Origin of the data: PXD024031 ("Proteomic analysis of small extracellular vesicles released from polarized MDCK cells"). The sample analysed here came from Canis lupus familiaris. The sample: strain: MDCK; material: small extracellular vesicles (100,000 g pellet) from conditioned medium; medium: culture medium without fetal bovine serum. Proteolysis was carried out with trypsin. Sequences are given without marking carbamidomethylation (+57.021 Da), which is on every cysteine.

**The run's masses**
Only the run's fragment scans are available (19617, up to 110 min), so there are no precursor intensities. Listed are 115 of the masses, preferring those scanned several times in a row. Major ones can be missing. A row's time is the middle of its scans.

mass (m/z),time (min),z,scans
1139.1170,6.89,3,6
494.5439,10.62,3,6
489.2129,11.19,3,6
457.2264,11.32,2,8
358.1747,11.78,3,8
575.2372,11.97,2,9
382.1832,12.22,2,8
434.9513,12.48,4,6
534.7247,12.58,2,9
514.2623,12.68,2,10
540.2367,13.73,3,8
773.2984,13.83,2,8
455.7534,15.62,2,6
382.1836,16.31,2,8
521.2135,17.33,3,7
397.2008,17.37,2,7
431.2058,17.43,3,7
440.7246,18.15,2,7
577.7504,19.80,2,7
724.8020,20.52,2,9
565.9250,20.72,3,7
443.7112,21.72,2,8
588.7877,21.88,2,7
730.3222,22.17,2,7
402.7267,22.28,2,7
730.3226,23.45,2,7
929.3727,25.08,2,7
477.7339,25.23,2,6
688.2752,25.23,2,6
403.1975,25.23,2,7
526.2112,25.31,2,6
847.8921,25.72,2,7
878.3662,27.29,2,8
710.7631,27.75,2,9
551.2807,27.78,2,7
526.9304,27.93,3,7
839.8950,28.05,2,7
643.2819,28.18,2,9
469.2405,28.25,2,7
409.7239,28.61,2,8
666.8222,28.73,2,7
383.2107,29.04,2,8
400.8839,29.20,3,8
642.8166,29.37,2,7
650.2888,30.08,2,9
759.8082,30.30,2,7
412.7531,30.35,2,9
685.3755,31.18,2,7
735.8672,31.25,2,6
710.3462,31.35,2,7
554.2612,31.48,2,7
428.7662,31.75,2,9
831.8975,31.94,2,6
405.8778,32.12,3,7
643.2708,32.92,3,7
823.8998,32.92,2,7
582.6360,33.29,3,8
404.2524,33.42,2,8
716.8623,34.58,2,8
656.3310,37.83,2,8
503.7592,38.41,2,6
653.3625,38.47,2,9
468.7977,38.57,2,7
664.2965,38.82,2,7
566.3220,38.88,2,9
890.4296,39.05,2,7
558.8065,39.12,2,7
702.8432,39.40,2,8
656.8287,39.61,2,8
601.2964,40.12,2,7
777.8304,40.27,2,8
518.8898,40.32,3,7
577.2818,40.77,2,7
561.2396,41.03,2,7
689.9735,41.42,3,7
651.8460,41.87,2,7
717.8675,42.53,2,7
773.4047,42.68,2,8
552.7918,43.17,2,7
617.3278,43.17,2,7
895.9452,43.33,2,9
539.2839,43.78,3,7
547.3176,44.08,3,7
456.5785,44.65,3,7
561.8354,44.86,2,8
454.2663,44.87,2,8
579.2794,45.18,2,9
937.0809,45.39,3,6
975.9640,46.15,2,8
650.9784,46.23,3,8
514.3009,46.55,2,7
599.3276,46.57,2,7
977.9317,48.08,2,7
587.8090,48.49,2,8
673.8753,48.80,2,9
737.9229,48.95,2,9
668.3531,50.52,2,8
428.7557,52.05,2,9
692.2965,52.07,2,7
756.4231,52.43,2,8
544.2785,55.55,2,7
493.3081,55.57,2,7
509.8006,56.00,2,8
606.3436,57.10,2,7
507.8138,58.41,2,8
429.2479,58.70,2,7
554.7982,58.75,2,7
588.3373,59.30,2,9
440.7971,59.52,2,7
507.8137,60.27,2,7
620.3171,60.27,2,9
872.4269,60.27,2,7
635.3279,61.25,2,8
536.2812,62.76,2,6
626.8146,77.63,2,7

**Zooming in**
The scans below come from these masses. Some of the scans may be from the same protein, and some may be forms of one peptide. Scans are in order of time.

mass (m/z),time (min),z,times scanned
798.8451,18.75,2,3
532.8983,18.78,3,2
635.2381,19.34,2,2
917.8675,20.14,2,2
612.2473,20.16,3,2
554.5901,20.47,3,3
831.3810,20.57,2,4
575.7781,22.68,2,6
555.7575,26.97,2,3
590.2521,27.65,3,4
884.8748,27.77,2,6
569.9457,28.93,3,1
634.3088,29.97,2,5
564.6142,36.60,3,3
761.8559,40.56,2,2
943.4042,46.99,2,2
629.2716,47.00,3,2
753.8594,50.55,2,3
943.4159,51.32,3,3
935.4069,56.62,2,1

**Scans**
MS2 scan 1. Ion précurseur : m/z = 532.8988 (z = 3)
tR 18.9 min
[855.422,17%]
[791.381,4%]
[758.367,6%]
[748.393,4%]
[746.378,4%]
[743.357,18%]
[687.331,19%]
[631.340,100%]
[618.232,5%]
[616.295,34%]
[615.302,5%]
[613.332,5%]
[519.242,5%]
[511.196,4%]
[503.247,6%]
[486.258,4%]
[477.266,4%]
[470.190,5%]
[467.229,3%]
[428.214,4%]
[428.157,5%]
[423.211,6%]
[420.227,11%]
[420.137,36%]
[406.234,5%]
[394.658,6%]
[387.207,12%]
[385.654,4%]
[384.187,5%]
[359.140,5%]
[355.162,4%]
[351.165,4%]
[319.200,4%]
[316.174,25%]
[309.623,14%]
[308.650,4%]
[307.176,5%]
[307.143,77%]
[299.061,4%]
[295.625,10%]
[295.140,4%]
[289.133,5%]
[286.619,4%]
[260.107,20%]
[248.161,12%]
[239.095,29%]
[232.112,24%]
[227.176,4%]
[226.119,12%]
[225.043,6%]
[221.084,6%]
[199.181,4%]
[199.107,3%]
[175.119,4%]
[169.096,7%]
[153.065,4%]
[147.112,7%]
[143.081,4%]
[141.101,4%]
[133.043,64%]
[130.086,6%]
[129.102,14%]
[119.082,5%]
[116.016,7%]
Best match: CVCPTSTCPGASATK (very high)
Interpreted peaks: y1-H2O at 129.102, y1-NH3 at 130.086, a1 at 133.043, y1 at 147.112, int PT at 199.107, int PGA at 226.119, a2 at 232.112, y2 at 248.161, b2 at 260.107, y7 2+ at 316.174, y3 at 319.200, int CPT at 359.140, int PGASA at 384.187, y4 at 406.234, b3 at 420.137, y5 at 477.266, y7-H2O at 613.332, b5 at 618.232, y7 at 631.340, y8 at 791.381
Likely also present: KEDLEQPAAPQEDK, charge 3, m/z 533.26; its peaks: b4 at 486.258, y4 at 519.242, b5 at 615.302, y5 at 616.295, y6 at 687.331, b6 at 743.357, y7 at 758.367, y8 at 855.422

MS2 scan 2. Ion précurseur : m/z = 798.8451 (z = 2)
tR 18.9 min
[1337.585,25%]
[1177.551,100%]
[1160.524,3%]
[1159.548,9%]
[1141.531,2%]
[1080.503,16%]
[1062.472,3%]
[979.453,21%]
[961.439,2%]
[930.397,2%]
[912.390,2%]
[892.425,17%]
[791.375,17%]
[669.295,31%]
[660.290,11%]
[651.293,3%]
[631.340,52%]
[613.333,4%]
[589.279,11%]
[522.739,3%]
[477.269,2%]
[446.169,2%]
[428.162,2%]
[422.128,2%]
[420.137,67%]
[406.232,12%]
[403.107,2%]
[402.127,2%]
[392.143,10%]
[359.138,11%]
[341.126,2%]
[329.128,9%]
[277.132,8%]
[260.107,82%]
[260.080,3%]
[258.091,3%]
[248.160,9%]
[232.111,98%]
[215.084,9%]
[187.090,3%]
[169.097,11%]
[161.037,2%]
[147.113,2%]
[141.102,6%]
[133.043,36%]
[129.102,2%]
Same neutral mass as scan 1, in a different charge state and at about the same time. The peaks in common include scan 1's b2, b3, y1, y2, y4, y5, y7 and y8.
Best match: CVCPTSTCPGASATK (very high)
Interpreted peaks: y1-H2O at 129.102, a1 at 133.043, y1 at 147.113, a2 at 232.111, y2 at 248.160, int CP at 258.091, b2 at 260.107, int CPT-H2O at 341.126, int CPT at 359.138, a3 at 392.143, b3-H2O at 402.127, y4 at 406.232, b3 at 420.137, int CPTS at 446.169, y5 at 477.269, y12 2+ at 589.279, y7-H2O at 613.333, y7 at 631.340, y13-H2O 2+ at 660.290, y13 2+ at 669.295, y8 at 791.375, y9 at 892.425, y10-H2O at 961.439, y10 at 979.453, y11 at 1080.503, y12-H2O at 1159.548, y12-NH3 at 1160.524, y12 at 1177.551, y13 at 1337.585

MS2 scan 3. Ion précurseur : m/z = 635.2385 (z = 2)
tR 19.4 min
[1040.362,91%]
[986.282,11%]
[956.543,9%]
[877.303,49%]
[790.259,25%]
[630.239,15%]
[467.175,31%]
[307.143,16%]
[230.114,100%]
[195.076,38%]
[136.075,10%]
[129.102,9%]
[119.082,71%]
Best match: TQYSCYCCK (very high)
Interpreted peaks: y1-H2O at 129.102, imm Y at 136.075, b2 at 230.114, y2 at 307.143, y3 at 467.175, y4 at 630.239, y5 at 790.259, y6 at 877.303, y7 at 1040.362

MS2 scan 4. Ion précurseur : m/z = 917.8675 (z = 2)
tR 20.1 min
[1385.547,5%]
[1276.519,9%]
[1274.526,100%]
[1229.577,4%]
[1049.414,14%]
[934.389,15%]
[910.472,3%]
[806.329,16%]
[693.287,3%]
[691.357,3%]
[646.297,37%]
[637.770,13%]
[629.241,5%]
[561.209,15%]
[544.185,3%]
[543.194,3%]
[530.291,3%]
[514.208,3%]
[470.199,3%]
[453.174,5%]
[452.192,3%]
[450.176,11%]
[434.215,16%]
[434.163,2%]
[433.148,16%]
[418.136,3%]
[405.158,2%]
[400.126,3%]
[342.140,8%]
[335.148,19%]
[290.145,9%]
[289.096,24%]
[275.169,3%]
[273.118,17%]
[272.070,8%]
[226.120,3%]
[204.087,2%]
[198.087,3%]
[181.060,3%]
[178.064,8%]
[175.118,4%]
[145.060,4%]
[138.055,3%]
Best match: SGQCQPQDQCPDVCR (very high)
Interpreted peaks: b2 at 145.060, y1 at 175.118, int QP at 226.120, b3 at 273.118, int QC at 289.096, y2 at 335.148, a4 at 405.158, b4 at 433.148, y3 at 434.215, int QCQP at 514.208, b5-H2O at 543.194, b5-NH3 at 544.185, b5 at 561.209, y10 2+ at 637.770, y5 at 646.297, y11-NH3 2+ at 693.287, y6 at 806.329, y7 at 934.389, y8 at 1049.414, y10 at 1274.526, y11-NH3 at 1385.547

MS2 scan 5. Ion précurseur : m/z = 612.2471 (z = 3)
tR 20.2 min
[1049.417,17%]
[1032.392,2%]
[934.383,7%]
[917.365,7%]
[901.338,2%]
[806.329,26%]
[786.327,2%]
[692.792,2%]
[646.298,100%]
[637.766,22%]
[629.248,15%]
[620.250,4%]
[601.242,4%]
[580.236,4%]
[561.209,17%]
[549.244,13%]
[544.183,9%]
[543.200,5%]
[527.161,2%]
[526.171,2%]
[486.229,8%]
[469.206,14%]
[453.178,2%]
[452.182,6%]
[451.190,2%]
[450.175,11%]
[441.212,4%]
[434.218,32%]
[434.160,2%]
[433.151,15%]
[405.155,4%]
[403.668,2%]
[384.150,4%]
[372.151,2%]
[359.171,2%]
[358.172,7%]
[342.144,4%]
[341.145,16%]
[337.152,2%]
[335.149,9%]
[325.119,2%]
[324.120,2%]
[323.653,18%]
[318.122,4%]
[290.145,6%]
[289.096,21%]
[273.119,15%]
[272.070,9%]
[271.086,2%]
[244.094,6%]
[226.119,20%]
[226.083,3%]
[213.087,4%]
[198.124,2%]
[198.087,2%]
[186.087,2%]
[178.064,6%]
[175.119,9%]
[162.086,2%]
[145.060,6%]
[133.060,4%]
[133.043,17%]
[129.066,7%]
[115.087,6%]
The same neutral mass as scan 4, in a different charge state and at about the same time. Recurring here: that scan's y1, y2, y3, y5, y6, y7, y8 and y10 2+.
Best match: SGQCQPQDQCPDVCR (very high)
Interpreted peaks: imm C(cam) at 133.043, b2 at 145.060, y1 at 175.119, int GQ at 186.087, int QP-CO at 198.124, int PD at 213.087, int QP at 226.119, int QD at 244.094, b3 at 273.119, int QC at 289.096, y2-NH3 at 318.122, y5 2+ at 323.653, y2 at 335.149, int PQD at 341.145, int QDQ at 372.151, y6 2+ at 403.668, a4 at 405.155, b4 at 433.151, y3 at 434.218, int QPQD at 469.206, b5-H2O at 543.200, b5-NH3 at 544.183, y4 at 549.244, b5 at 561.209, y9-H2O 2+ at 580.236, y10-NH3 2+ at 629.248, y10 2+ at 637.766, y5 at 646.298, y11-H2O 2+ at 692.792, b7 at 786.327, y6 at 806.329, b8 at 901.338, y7-NH3 at 917.365, y7 at 934.383, y8-NH3 at 1032.392, y8 at 1049.417

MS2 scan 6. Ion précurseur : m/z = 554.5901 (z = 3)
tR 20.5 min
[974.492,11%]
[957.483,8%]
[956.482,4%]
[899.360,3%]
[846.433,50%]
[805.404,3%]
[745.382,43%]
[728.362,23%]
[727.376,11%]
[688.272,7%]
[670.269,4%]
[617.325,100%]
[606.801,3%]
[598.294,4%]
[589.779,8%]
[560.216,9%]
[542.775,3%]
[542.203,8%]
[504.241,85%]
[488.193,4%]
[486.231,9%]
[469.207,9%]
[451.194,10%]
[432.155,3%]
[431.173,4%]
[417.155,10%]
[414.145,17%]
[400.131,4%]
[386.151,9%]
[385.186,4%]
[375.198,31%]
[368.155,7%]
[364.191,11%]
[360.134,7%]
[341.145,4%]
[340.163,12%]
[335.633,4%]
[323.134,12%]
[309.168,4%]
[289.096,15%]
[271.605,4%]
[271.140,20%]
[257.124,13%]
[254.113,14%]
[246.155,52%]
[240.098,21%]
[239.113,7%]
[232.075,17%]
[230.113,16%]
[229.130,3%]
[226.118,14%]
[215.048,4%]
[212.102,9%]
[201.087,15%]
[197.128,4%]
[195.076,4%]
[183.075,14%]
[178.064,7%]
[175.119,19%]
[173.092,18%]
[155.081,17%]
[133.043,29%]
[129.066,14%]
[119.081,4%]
Best match: EAACQQQTQIEEAR (very high)
Interpreted peaks: imm C(cam) at 133.043, a2 at 173.092, y1 at 175.119, b2-H2O at 183.075, b2 at 201.087, int QT-H2O at 212.102, y2-NH3 at 229.130, int QT at 230.113, int AC at 232.075, y2 at 246.155, b3-H2O at 254.113, int QQ at 257.124, int CQ at 289.096, y5 2+ at 309.168, int ACQ at 360.134, y6-H2O 2+ at 364.191, y3 at 375.198, int QQQ at 385.186, b4-H2O at 414.145, int CQQ at 417.155, int AACQ at 431.173, b4 at 432.155, y4-H2O at 486.231, int ACQQ at 488.193, y4 at 504.241, b5-H2O at 542.203, y9-H2O 2+ at 542.775, b5 at 560.216, y10-H2O 2+ at 606.801, y5 at 617.325, b6 at 688.272, y6-H2O at 727.376, y6-NH3 at 728.362, y6 at 745.382, y7 at 846.433, y8-H2O at 956.482, y8 at 974.492

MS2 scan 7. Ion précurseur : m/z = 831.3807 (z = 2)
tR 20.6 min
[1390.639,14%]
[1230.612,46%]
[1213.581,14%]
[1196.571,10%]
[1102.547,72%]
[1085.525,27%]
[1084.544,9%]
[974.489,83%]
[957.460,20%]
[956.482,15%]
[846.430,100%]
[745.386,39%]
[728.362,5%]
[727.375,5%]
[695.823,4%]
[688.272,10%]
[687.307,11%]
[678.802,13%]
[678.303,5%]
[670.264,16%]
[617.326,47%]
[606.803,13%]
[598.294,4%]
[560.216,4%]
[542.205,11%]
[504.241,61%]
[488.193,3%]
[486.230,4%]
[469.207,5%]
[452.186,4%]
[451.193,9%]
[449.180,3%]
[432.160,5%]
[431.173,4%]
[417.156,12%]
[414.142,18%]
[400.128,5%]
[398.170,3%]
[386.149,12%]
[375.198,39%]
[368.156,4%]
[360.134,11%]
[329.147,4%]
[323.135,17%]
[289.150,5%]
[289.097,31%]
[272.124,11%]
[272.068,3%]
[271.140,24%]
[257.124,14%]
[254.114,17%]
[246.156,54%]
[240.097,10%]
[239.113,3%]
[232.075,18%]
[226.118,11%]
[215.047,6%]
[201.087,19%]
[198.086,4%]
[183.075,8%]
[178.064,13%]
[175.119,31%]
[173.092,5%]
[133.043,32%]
Same neutral mass as scan 6, at another charge and at about the same time. The peaks in common include that scan's y1, y2, y3, y4, y5, y6, y7 and y8.
Best match: EAACQQQTQIEEAR (very high)
Interpreted peaks: imm C(cam) at 133.043, a2 at 173.092, y1 at 175.119, b2-H2O at 183.075, b2 at 201.087, int AC at 232.075, y2 at 246.156, b3-H2O at 254.114, int QQ at 257.124, b3 at 272.124, int CQ at 289.097, int ACQ at 360.134, y3 at 375.198, b4-H2O at 414.142, int CQQ at 417.156, int AACQ at 431.173, b4 at 432.160, y4-H2O at 486.230, int ACQQ at 488.193, y4 at 504.241, b5-H2O at 542.205, b5 at 560.216, y10-H2O 2+ at 606.803, y5 at 617.326, b6-H2O at 670.264, y11-NH3 2+ at 687.307, b6 at 688.272, y11 2+ at 695.823, y6-H2O at 727.375, y6-NH3 at 728.362, y6 at 745.386, y7 at 846.430, y8-H2O at 956.482, y8-NH3 at 957.460, y8 at 974.489, y9-H2O at 1084.544, y9-NH3 at 1085.525, y9 at 1102.547, y10-NH3 at 1213.581, y10 at 1230.612, y11 at 1390.639

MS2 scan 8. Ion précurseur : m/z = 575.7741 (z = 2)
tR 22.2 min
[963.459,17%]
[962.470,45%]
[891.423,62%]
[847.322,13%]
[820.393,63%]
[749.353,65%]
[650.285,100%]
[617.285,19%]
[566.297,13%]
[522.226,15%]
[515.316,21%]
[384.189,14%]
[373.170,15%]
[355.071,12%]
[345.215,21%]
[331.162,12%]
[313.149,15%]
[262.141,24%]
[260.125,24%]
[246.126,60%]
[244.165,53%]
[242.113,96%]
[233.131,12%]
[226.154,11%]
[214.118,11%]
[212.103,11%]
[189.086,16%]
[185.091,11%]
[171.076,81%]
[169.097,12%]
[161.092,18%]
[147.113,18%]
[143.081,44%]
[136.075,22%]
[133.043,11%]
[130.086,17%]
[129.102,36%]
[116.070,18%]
Best match: STAAAVGAMEDK (very high)
Interpreted peaks: y1-H2O at 129.102, y1-NH3 at 130.086, int AA at 143.081, y1 at 147.113, a2 at 161.092, b2-H2O at 171.076, b2 at 189.086, int AAA at 214.118, b3-H2O at 242.113, b3 at 260.125, y2 at 262.141, b4-H2O at 313.149, b4 at 331.162, y3-H2O at 373.170, b5-H2O at 384.189, y4 at 522.226, y6 at 650.285, y7 at 749.353, y8 at 820.393, y9 at 891.423, y10 at 962.470

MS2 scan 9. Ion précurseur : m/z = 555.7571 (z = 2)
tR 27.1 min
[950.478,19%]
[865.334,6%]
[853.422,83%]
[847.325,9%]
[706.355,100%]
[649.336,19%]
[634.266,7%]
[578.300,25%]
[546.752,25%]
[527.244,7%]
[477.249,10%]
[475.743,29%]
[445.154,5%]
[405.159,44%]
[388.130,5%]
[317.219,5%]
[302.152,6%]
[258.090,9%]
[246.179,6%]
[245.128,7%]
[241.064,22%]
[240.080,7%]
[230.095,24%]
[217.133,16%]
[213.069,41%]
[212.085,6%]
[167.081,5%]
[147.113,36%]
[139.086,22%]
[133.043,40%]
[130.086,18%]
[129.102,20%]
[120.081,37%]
Best match: CPFGATCAVK (very high)
Interpreted peaks: imm F at 120.081, y1-H2O at 129.102, y1-NH3 at 130.086, a1 at 133.043, y1 at 147.113, int PF-CO at 217.133, a2 at 230.095, b2-H2O at 240.080, int PF at 245.128, y2 at 246.179, b2 at 258.090, int PFG at 302.152, y3 at 317.219, b3 at 405.159, y9 2+ at 475.743, y4 at 477.249, parent-H2O 2+ at 546.752, y5 at 578.300, b6 at 634.266, y6 at 649.336, y7 at 706.355, b8-H2O at 847.325, y8 at 853.422, b8 at 865.334, y9 at 950.478

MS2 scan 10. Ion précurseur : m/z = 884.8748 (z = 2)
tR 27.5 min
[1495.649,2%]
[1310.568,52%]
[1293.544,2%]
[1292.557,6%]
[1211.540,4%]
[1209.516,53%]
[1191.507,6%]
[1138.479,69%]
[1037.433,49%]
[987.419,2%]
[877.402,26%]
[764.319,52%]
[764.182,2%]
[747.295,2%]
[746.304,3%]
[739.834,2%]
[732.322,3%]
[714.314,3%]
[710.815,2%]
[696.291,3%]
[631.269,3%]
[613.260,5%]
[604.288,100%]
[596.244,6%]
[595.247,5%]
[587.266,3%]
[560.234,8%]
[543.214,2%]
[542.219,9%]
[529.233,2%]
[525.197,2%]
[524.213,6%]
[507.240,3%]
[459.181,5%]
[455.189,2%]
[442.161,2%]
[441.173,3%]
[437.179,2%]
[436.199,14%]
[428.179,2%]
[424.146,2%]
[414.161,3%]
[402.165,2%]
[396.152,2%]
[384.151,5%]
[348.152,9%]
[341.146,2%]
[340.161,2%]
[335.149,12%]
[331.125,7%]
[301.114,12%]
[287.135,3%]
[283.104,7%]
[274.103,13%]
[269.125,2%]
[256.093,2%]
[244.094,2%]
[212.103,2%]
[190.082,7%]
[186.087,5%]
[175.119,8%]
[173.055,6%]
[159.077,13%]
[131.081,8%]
Best match: SADGQTATCLCPATCR (very high)
Interpreted peaks: a2 at 131.081, b2 at 159.077, int DG at 173.055, y1 at 175.119, int GQ at 186.087, int ADG at 244.094, b3-H2O at 256.093, int GQT-H2O at 269.125, b3 at 274.103, int GQT at 287.135, int DGQ at 301.114, b4 at 331.125, y2 at 335.149, int DGQT at 402.165, y3 at 436.199, b5-H2O at 441.173, b5-NH3 at 442.161, b5 at 459.181, y4 at 507.240, b6-H2O at 542.219, b6 at 560.234, y5-NH3 at 587.266, y5 at 604.288, b7-H2O at 613.260, b7 at 631.269, y12-H2O 2+ at 710.815, b8-H2O at 714.314, b8 at 732.322, y6-H2O at 746.304, y6-NH3 at 747.295, y6 at 764.319, y7 at 877.402, b10-H2O at 987.419, y8 at 1037.433, y9 at 1138.479, y10-H2O at 1191.507, y10 at 1209.516, y11-H2O at 1292.557, y11-NH3 at 1293.544, y11 at 1310.568, y13 at 1495.649

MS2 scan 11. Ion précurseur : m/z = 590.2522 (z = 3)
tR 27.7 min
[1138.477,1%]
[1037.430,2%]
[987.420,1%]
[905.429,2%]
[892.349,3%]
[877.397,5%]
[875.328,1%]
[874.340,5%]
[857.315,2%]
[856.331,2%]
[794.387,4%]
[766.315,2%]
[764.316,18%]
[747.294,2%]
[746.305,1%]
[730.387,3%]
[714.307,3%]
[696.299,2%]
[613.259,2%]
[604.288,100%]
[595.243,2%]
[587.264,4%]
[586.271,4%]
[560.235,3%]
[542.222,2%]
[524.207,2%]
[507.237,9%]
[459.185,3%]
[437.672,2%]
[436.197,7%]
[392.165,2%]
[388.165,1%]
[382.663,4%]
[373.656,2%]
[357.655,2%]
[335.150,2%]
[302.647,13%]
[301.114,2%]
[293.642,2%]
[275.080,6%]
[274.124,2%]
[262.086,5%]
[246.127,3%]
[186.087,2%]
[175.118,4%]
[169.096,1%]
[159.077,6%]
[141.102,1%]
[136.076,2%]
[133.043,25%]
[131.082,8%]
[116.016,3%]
The same neutral mass as scan 10, in a different charge state and at about the same time. The peaks in common include that scan's y2, y3, y4, y5, y6, y7, y8 and y9.
Best match: SADGQTATCLCPATCR (very high)
Interpreted peaks: a2 at 131.082, imm C(cam) at 133.043, int PA-CO at 141.102, b2 at 159.077, int PA at 169.096, y1 at 175.118, int GQ at 186.087, int CL-CO at 246.127, int TC at 262.086, int CL at 274.124, y5-H2O 2+ at 293.642, int DGQ at 301.114, y5 2+ at 302.647, y2 at 335.150, y6-H2O 2+ at 373.656, y6 2+ at 382.663, y3 at 436.197, b5 at 459.185, y4 at 507.237, b6-H2O at 542.222, b6 at 560.235, y5-H2O at 586.271, y5-NH3 at 587.264, y5 at 604.288, b7-H2O at 613.259, b8-H2O at 714.307, y6-H2O at 746.305, y6-NH3 at 747.294, y6 at 764.316, b9-H2O at 874.340, b9-NH3 at 875.328, y7 at 877.397, b9 at 892.349, b10-H2O at 987.420, y8 at 1037.430, y9 at 1138.477

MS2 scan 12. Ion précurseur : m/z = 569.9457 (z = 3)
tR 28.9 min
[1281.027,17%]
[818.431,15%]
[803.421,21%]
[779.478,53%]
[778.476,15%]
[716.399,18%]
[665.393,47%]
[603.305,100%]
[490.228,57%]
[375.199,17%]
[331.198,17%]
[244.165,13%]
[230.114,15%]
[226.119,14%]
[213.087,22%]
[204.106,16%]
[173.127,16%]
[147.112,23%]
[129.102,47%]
Best match: GKDM(ox)VTQESLLDGGNK (high)
Interpreted peaks: y1-H2O at 129.102, y1 at 147.112, int TQ at 230.114, y4 at 375.199, y5 at 490.228, y6 at 603.305, y7 at 716.399, y8 at 803.421

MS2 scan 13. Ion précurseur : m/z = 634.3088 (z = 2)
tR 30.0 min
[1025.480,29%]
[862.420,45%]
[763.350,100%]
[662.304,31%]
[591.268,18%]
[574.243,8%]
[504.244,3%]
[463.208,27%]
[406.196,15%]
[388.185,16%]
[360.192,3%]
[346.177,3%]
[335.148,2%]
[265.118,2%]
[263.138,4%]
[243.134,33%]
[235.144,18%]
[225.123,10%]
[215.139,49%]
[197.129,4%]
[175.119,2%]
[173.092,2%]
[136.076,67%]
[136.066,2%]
Best match: ELYVTAQGACR (very high)
Interpreted peaks: imm Y at 136.076, int TA at 173.092, y1 at 175.119, a2 at 215.139, b2-H2O at 225.123, int YV-CO at 235.144, b2 at 243.134, int YV at 263.138, y2 at 335.148, b3-H2O at 388.185, b3 at 406.196, y4 at 463.208, y9-H2O 2+ at 504.244, y5-NH3 at 574.243, y5 at 591.268, y6 at 662.304, y7 at 763.350, b8 at 862.420, y9 at 1025.480

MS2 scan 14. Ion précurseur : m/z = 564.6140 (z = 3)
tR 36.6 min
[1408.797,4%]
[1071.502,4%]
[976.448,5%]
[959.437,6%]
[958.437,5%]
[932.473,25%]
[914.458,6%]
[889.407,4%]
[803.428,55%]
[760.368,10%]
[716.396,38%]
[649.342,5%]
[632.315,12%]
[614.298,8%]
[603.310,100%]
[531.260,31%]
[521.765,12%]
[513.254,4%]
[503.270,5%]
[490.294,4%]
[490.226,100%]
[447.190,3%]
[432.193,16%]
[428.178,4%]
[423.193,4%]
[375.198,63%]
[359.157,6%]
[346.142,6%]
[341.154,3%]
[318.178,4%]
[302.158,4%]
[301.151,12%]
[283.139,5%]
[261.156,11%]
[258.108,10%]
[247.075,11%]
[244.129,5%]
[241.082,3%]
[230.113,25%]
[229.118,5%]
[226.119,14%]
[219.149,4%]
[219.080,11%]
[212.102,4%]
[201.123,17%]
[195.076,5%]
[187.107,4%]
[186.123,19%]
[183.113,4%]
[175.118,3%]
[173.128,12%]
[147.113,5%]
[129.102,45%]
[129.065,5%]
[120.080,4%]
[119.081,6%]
Compared with scan 12, this peptide measures about 16.00 Da lighter. Shared peaks include that scan's y1, y4, y5, y6, y7 and y8.
Best match: GKDMVTQESLLDGGNK (very high)
Interpreted peaks: y1-H2O at 129.102, y1 at 147.113, int VT-CO at 173.128, int VT-H2O at 183.113, b2 at 186.123, int VT at 201.123, int TQ-H2O at 212.102, int DM-CO at 219.080, int LD at 229.118, int TQ at 230.113, y2-NH3 at 244.129, int DM at 247.075, int QE at 258.108, y2 at 261.156, b3-H2O at 283.139, b3 at 301.151, y6 2+ at 302.158, y3 at 318.178, int DMV at 346.142, int TQE at 359.157, y4 at 375.198, b4 at 432.193, int DMVT at 447.190, y5 at 490.226, b5-H2O at 513.254, y10-H2O 2+ at 521.765, b5 at 531.260, y6 at 603.310, b6-H2O at 614.298, b6 at 632.315, y7 at 716.396, b7 at 760.368, y8 at 803.428, b8 at 889.407, y9-H2O at 914.458, y9 at 932.473, b9-H2O at 958.437, b9-H2O iso1 at 959.437, b9 at 976.448, b10-H2O at 1071.502

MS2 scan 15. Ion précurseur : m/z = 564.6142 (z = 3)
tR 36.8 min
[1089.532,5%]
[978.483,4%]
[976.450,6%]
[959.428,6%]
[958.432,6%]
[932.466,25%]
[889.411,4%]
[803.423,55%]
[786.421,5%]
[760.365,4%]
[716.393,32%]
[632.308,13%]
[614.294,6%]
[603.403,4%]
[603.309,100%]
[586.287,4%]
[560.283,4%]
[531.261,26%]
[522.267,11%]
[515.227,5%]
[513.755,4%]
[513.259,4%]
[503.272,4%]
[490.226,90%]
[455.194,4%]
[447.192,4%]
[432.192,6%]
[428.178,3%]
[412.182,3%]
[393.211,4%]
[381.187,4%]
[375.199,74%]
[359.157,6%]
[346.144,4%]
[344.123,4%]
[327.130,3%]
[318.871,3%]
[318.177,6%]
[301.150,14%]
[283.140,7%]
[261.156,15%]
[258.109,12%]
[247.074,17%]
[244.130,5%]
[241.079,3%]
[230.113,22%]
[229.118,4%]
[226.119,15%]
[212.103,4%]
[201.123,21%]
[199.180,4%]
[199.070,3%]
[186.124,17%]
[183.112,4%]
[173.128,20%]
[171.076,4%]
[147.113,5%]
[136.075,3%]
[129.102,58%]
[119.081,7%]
The same precursor as scan 14 and at about the same time. Recurring here: that scan's y2, y3, y4, y5, y6, y7, y8 and y9.
Best match: GKDMVTQESLLDGGNK (very high)
Interpreted peaks: y1-H2O at 129.102, y1 at 147.113, int VT-CO at 173.128, int VT-H2O at 183.112, b2 at 186.124, int VT at 201.123, int TQ-H2O at 212.103, int LD at 229.118, int TQ at 230.113, y2-NH3 at 244.130, int DM at 247.074, int QE at 258.109, y2 at 261.156, b3-H2O at 283.140, b3 at 301.150, y3 at 318.177, int DGGN at 344.123, int DMV at 346.144, int TQE at 359.157, y4 at 375.199, y8-H2O 2+ at 393.211, b4 at 432.192, int DMVT at 447.192, y5 at 490.226, b5 at 531.261, y6-NH3 at 586.287, y6 at 603.309, b6-H2O at 614.294, b6 at 632.308, y7 at 716.393, b7 at 760.365, y8 at 803.423, b8 at 889.411, y9 at 932.466, b9-H2O at 958.432, b9-H2O iso1 at 959.428, b9 at 976.450, b10 at 1089.532

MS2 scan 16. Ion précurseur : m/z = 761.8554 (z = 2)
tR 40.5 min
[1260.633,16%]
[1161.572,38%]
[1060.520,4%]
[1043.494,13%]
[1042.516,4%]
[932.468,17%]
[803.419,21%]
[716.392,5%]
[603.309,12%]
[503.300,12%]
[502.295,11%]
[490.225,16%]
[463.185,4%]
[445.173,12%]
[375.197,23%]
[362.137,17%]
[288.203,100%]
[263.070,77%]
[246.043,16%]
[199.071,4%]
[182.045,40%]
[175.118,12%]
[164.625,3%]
Relative to scan 12, the neutral mass is about 185.12 Da lighter. Shared peaks include that scan's y4, y5, y6, y7 and y8.
Best match: DM(ox)VTQESLLDGGNK (very high)
Interpreted peaks: b2-CH4SO at 199.071, b2 at 263.070, b3 at 362.137, y4 at 375.197, b4-H2O at 445.173, b4 at 463.185, y5 at 490.225, y6 at 603.309, y7 at 716.392, y8 at 803.419, y9 at 932.468, y10-H2O at 1042.516, y10-NH3 at 1043.494, y10 at 1060.520, y11 at 1161.572, y12 at 1260.633

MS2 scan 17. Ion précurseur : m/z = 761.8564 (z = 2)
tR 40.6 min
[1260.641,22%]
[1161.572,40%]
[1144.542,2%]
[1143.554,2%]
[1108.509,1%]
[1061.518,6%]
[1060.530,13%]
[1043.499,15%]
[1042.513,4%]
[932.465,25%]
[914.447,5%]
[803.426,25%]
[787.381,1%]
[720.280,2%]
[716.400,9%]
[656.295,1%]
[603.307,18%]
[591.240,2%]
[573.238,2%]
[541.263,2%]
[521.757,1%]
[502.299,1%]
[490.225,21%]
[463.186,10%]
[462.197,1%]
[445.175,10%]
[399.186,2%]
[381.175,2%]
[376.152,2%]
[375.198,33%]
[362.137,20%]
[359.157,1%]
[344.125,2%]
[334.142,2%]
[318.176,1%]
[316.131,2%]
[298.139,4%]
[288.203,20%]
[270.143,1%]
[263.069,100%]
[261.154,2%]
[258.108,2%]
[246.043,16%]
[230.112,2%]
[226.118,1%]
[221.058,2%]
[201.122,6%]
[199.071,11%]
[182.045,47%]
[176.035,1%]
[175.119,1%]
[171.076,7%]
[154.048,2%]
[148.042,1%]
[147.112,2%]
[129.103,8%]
Same precursor as scan 16 and at about the same time. Shared peaks include that scan's y5, y6, y7, y8, y9, y10, y11 and y12.
Best match: DM(ox)VTQESLLDGGNK (very high)
Interpreted peaks: y1-H2O at 129.103, y1 at 147.112, b2-CH4SO at 199.071, int VT at 201.122, int TQ at 230.112, int QE at 258.108, y2 at 261.154, b2 at 263.069, b3-CH4SO at 298.139, y3 at 318.176, a3 at 334.142, b3-H2O at 344.125, int TQE at 359.157, b3 at 362.137, y4 at 375.198, b4-CH4SO at 399.186, b4-H2O at 445.175, b4 at 463.186, y5 at 490.225, y10-H2O 2+ at 521.757, b5-H2O at 573.238, b5 at 591.240, y6 at 603.307, y7 at 716.400, b6 at 720.280, y8 at 803.426, y9-H2O at 914.447, y9 at 932.465, y10-H2O at 1042.513, y10-NH3 at 1043.499, y10 at 1060.530, y11-H2O at 1143.554, y11-NH3 at 1144.542, y11 at 1161.572, y12 at 1260.641

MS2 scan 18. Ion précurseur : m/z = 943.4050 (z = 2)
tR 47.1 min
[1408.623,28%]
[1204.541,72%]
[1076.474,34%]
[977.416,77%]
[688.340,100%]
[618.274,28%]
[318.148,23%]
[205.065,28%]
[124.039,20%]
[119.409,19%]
Best match: GM(ox)LCGFGAVCEPSAGGSGR (high)
Interpreted peaks: b2 at 205.065, b3 at 318.148, b6-CH4SO at 618.274, y8 at 688.340, y10 at 977.416, y11 at 1076.474, y13 at 1204.541, y15 at 1408.623

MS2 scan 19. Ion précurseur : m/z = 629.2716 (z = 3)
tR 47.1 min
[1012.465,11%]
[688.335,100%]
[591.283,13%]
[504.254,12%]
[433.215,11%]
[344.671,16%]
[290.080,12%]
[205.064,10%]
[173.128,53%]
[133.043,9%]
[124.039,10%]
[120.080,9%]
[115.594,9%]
Best match: GM(ox)LCGFGAVCEPSAGGSGR (high)
Interpreted peaks: imm F at 120.080, imm C(cam) at 133.043, b2 at 205.064, int CE at 290.080, y8 2+ at 344.671, y5 at 433.215, y6 at 504.254, y7 at 591.283, y8 at 688.335

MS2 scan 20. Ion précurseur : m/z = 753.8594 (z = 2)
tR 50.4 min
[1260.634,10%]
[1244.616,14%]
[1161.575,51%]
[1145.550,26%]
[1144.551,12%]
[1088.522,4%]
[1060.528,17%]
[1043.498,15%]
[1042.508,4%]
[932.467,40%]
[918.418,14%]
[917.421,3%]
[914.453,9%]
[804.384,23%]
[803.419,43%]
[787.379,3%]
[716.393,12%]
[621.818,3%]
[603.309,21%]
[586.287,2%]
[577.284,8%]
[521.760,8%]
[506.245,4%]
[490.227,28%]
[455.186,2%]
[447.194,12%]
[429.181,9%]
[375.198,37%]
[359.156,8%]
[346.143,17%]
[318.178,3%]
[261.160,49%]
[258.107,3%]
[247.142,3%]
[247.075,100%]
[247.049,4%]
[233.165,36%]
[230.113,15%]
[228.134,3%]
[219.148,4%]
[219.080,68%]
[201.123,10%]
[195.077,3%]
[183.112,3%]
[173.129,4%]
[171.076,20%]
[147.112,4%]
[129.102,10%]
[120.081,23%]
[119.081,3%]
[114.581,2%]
Compared with scan 16, this peptide measures about 15.99 Da lighter. The peaks in common include scan 16's y5, y6, y7, y8, y9, y10, y11 and y12. Moved by the same mass: that scan's b2 to 247.075, b3 to 346.143, b4 to 447.194.
Best match: DMVTQESLLDGGNK (very high)
Interpreted peaks: y1-H2O at 129.102, y1 at 147.112, int VT-CO at 173.129, int VT-H2O at 183.112, int VT at 201.123, a2 at 219.080, int TQ at 230.113, b2 at 247.075, int QE at 258.107, y3 at 318.178, b3 at 346.143, int TQE at 359.156, y4 at 375.198, b4-H2O at 429.181, b4 at 447.194, y5 at 490.227, y10-H2O 2+ at 521.760, y6-NH3 at 586.287, y6 at 603.309, y12-H2O 2+ at 621.818, y7 at 716.393, y8 at 803.419, y9-H2O at 914.453, y9 at 932.467, y10-H2O at 1042.508, y10-NH3 at 1043.498, y10 at 1060.528, y11-NH3 at 1144.551, y11 at 1161.575, y12 at 1260.634

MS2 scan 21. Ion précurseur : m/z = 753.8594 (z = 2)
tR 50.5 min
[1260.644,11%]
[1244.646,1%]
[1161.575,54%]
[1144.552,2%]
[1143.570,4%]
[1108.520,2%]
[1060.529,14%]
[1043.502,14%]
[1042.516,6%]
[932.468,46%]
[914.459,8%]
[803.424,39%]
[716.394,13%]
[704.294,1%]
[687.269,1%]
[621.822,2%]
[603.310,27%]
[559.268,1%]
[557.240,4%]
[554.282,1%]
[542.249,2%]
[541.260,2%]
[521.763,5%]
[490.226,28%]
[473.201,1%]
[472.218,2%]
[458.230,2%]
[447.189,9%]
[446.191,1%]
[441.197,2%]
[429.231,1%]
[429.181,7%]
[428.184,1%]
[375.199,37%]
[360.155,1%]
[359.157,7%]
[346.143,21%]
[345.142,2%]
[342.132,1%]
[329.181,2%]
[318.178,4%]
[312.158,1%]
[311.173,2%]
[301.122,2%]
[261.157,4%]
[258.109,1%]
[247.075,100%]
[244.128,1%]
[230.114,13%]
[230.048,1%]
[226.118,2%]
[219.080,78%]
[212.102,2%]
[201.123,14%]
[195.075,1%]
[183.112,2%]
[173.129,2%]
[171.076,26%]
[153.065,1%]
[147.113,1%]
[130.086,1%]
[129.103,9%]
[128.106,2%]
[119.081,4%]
The same precursor as scan 20 and at about the same time. Shared peaks include that scan's y5, y6, y7, y8, y9, y10, y11 and y12.
Best match: DMVTQESLLDGGNK (very high)
Interpreted peaks: y1-H2O at 129.103, y1-NH3 at 130.086, y1 at 147.113, int VT-CO at 173.129, int VT-H2O at 183.112, int VT at 201.123, int TQ-H2O at 212.102, a2 at 219.080, int TQ at 230.114, y2-NH3 at 244.128, b2 at 247.075, int QE at 258.109, y2 at 261.157, int VTQ-H2O at 311.173, y3 at 318.178, int VTQ at 329.181, int QES at 345.142, b3 at 346.143, int TQE at 359.157, y4 at 375.199, b4-H2O at 429.181, int TQES at 446.191, b4 at 447.189, y5-H2O at 472.218, y5-NH3 at 473.201, y5 at 490.226, y10-H2O 2+ at 521.763, b5-H2O at 557.240, y6 at 603.310, y12-H2O 2+ at 621.822, b6-NH3 at 687.269, b6 at 704.294, y7 at 716.394, y8 at 803.424, y9-H2O at 914.459, y9 at 932.468, y10-H2O at 1042.516, y10-NH3 at 1043.502, y10 at 1060.529, y11-H2O at 1143.570, y11-NH3 at 1144.552, y11 at 1161.575, y12 at 1260.644

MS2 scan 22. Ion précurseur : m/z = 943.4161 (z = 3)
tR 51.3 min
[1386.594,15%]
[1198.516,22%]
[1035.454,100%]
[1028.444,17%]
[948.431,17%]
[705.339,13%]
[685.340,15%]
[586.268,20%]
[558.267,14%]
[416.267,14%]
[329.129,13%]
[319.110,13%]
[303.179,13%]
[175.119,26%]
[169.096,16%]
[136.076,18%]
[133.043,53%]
Best match: SACPAVVAPVCGSDASTYSNECELQR (high)
Interpreted peaks: imm C(cam) at 133.043, imm Y at 136.076, int PA at 169.096, y1 at 175.119, y2 at 303.179, b3 at 319.110, int ACP at 329.129, y3 at 416.267, b6 at 586.268, b7 at 685.340, y5 at 705.339, y7 at 948.431, y8 at 1035.454, y9 at 1198.516, y11 at 1386.594

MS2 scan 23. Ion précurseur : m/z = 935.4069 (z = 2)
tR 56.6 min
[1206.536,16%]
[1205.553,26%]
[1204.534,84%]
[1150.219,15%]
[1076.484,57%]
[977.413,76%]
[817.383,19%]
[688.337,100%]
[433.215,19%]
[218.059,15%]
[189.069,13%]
Against scan 19, the neutral mass is about 15.99 Da lighter. Shared peaks include scan 19's y5 and y8. Moved by the same mass: scan 19's b2 to 189.069.
Best match: GMLCGFGAVCEPSAGGSGR (high)
Interpreted peaks: b2 at 189.069, int CG at 218.059, y5 at 433.215, y8 at 688.337, y9 at 817.383, y10 at 977.413, y11 at 1076.484, y13 at 1204.534

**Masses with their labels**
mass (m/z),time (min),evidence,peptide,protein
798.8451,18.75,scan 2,CVCPTSTCPGASATK,AGRN
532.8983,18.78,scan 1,CVCPTSTCPGASATK,AGRN
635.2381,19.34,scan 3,TQYSCYCCK,TES
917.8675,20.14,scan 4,SGQCQPQDQCPDVCR,AGRN
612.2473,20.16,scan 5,SGQCQPQDQCPDVCR,AGRN
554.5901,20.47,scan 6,EAACQQQTQIEEAR,AGRN
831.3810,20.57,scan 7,EAACQQQTQIEEAR,AGRN
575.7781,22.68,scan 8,STAAAVGAMEDK,TES
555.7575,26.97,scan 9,CPFGATCAVK,AGRN
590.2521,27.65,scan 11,SADGQTATCLCPATCR,AGRN
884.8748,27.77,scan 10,SADGQTATCLCPATCR,AGRN
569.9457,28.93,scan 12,GKDM(ox)VTQESLLDGGNK,AGRN
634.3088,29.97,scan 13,ELYVTAQGACR,AGRN
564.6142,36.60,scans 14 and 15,GKDMVTQESLLDGGNK,AGRN
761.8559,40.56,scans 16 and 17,DM(ox)VTQESLLDGGNK,AGRN
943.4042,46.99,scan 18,GM(ox)LCGFGAVCEPSAGGSGR,AGRN
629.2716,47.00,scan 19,GM(ox)LCGFGAVCEPSAGGSGR,AGRN
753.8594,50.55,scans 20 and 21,DMVTQESLLDGGNK,AGRN
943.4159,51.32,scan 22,SACPAVVAPVCGSDASTYSNECELQR,AGRN
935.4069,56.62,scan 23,GMLCGFGAVCEPSAGGSGR,AGRN

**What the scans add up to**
- Scans 1, 2, 4, 5, 6, 7, 9, 10, 11, 12, 13, 14, 15, 16, 17, 18, 19, 20, 21, 22 and 23: 10 peptides of Agrin (AGRN, A0A8C0Q319). These scans cover residues 78-93, 176-194, 202-227, 264-279, 388-402, 475-484, 649-662, 743-753 and 950-964 of its 2096 residues.
- Scans 3 and 8: 2 peptides of Testin (TES, A0M8U6). These scans cover residues 214-225 and 232-240 of its 421 residues.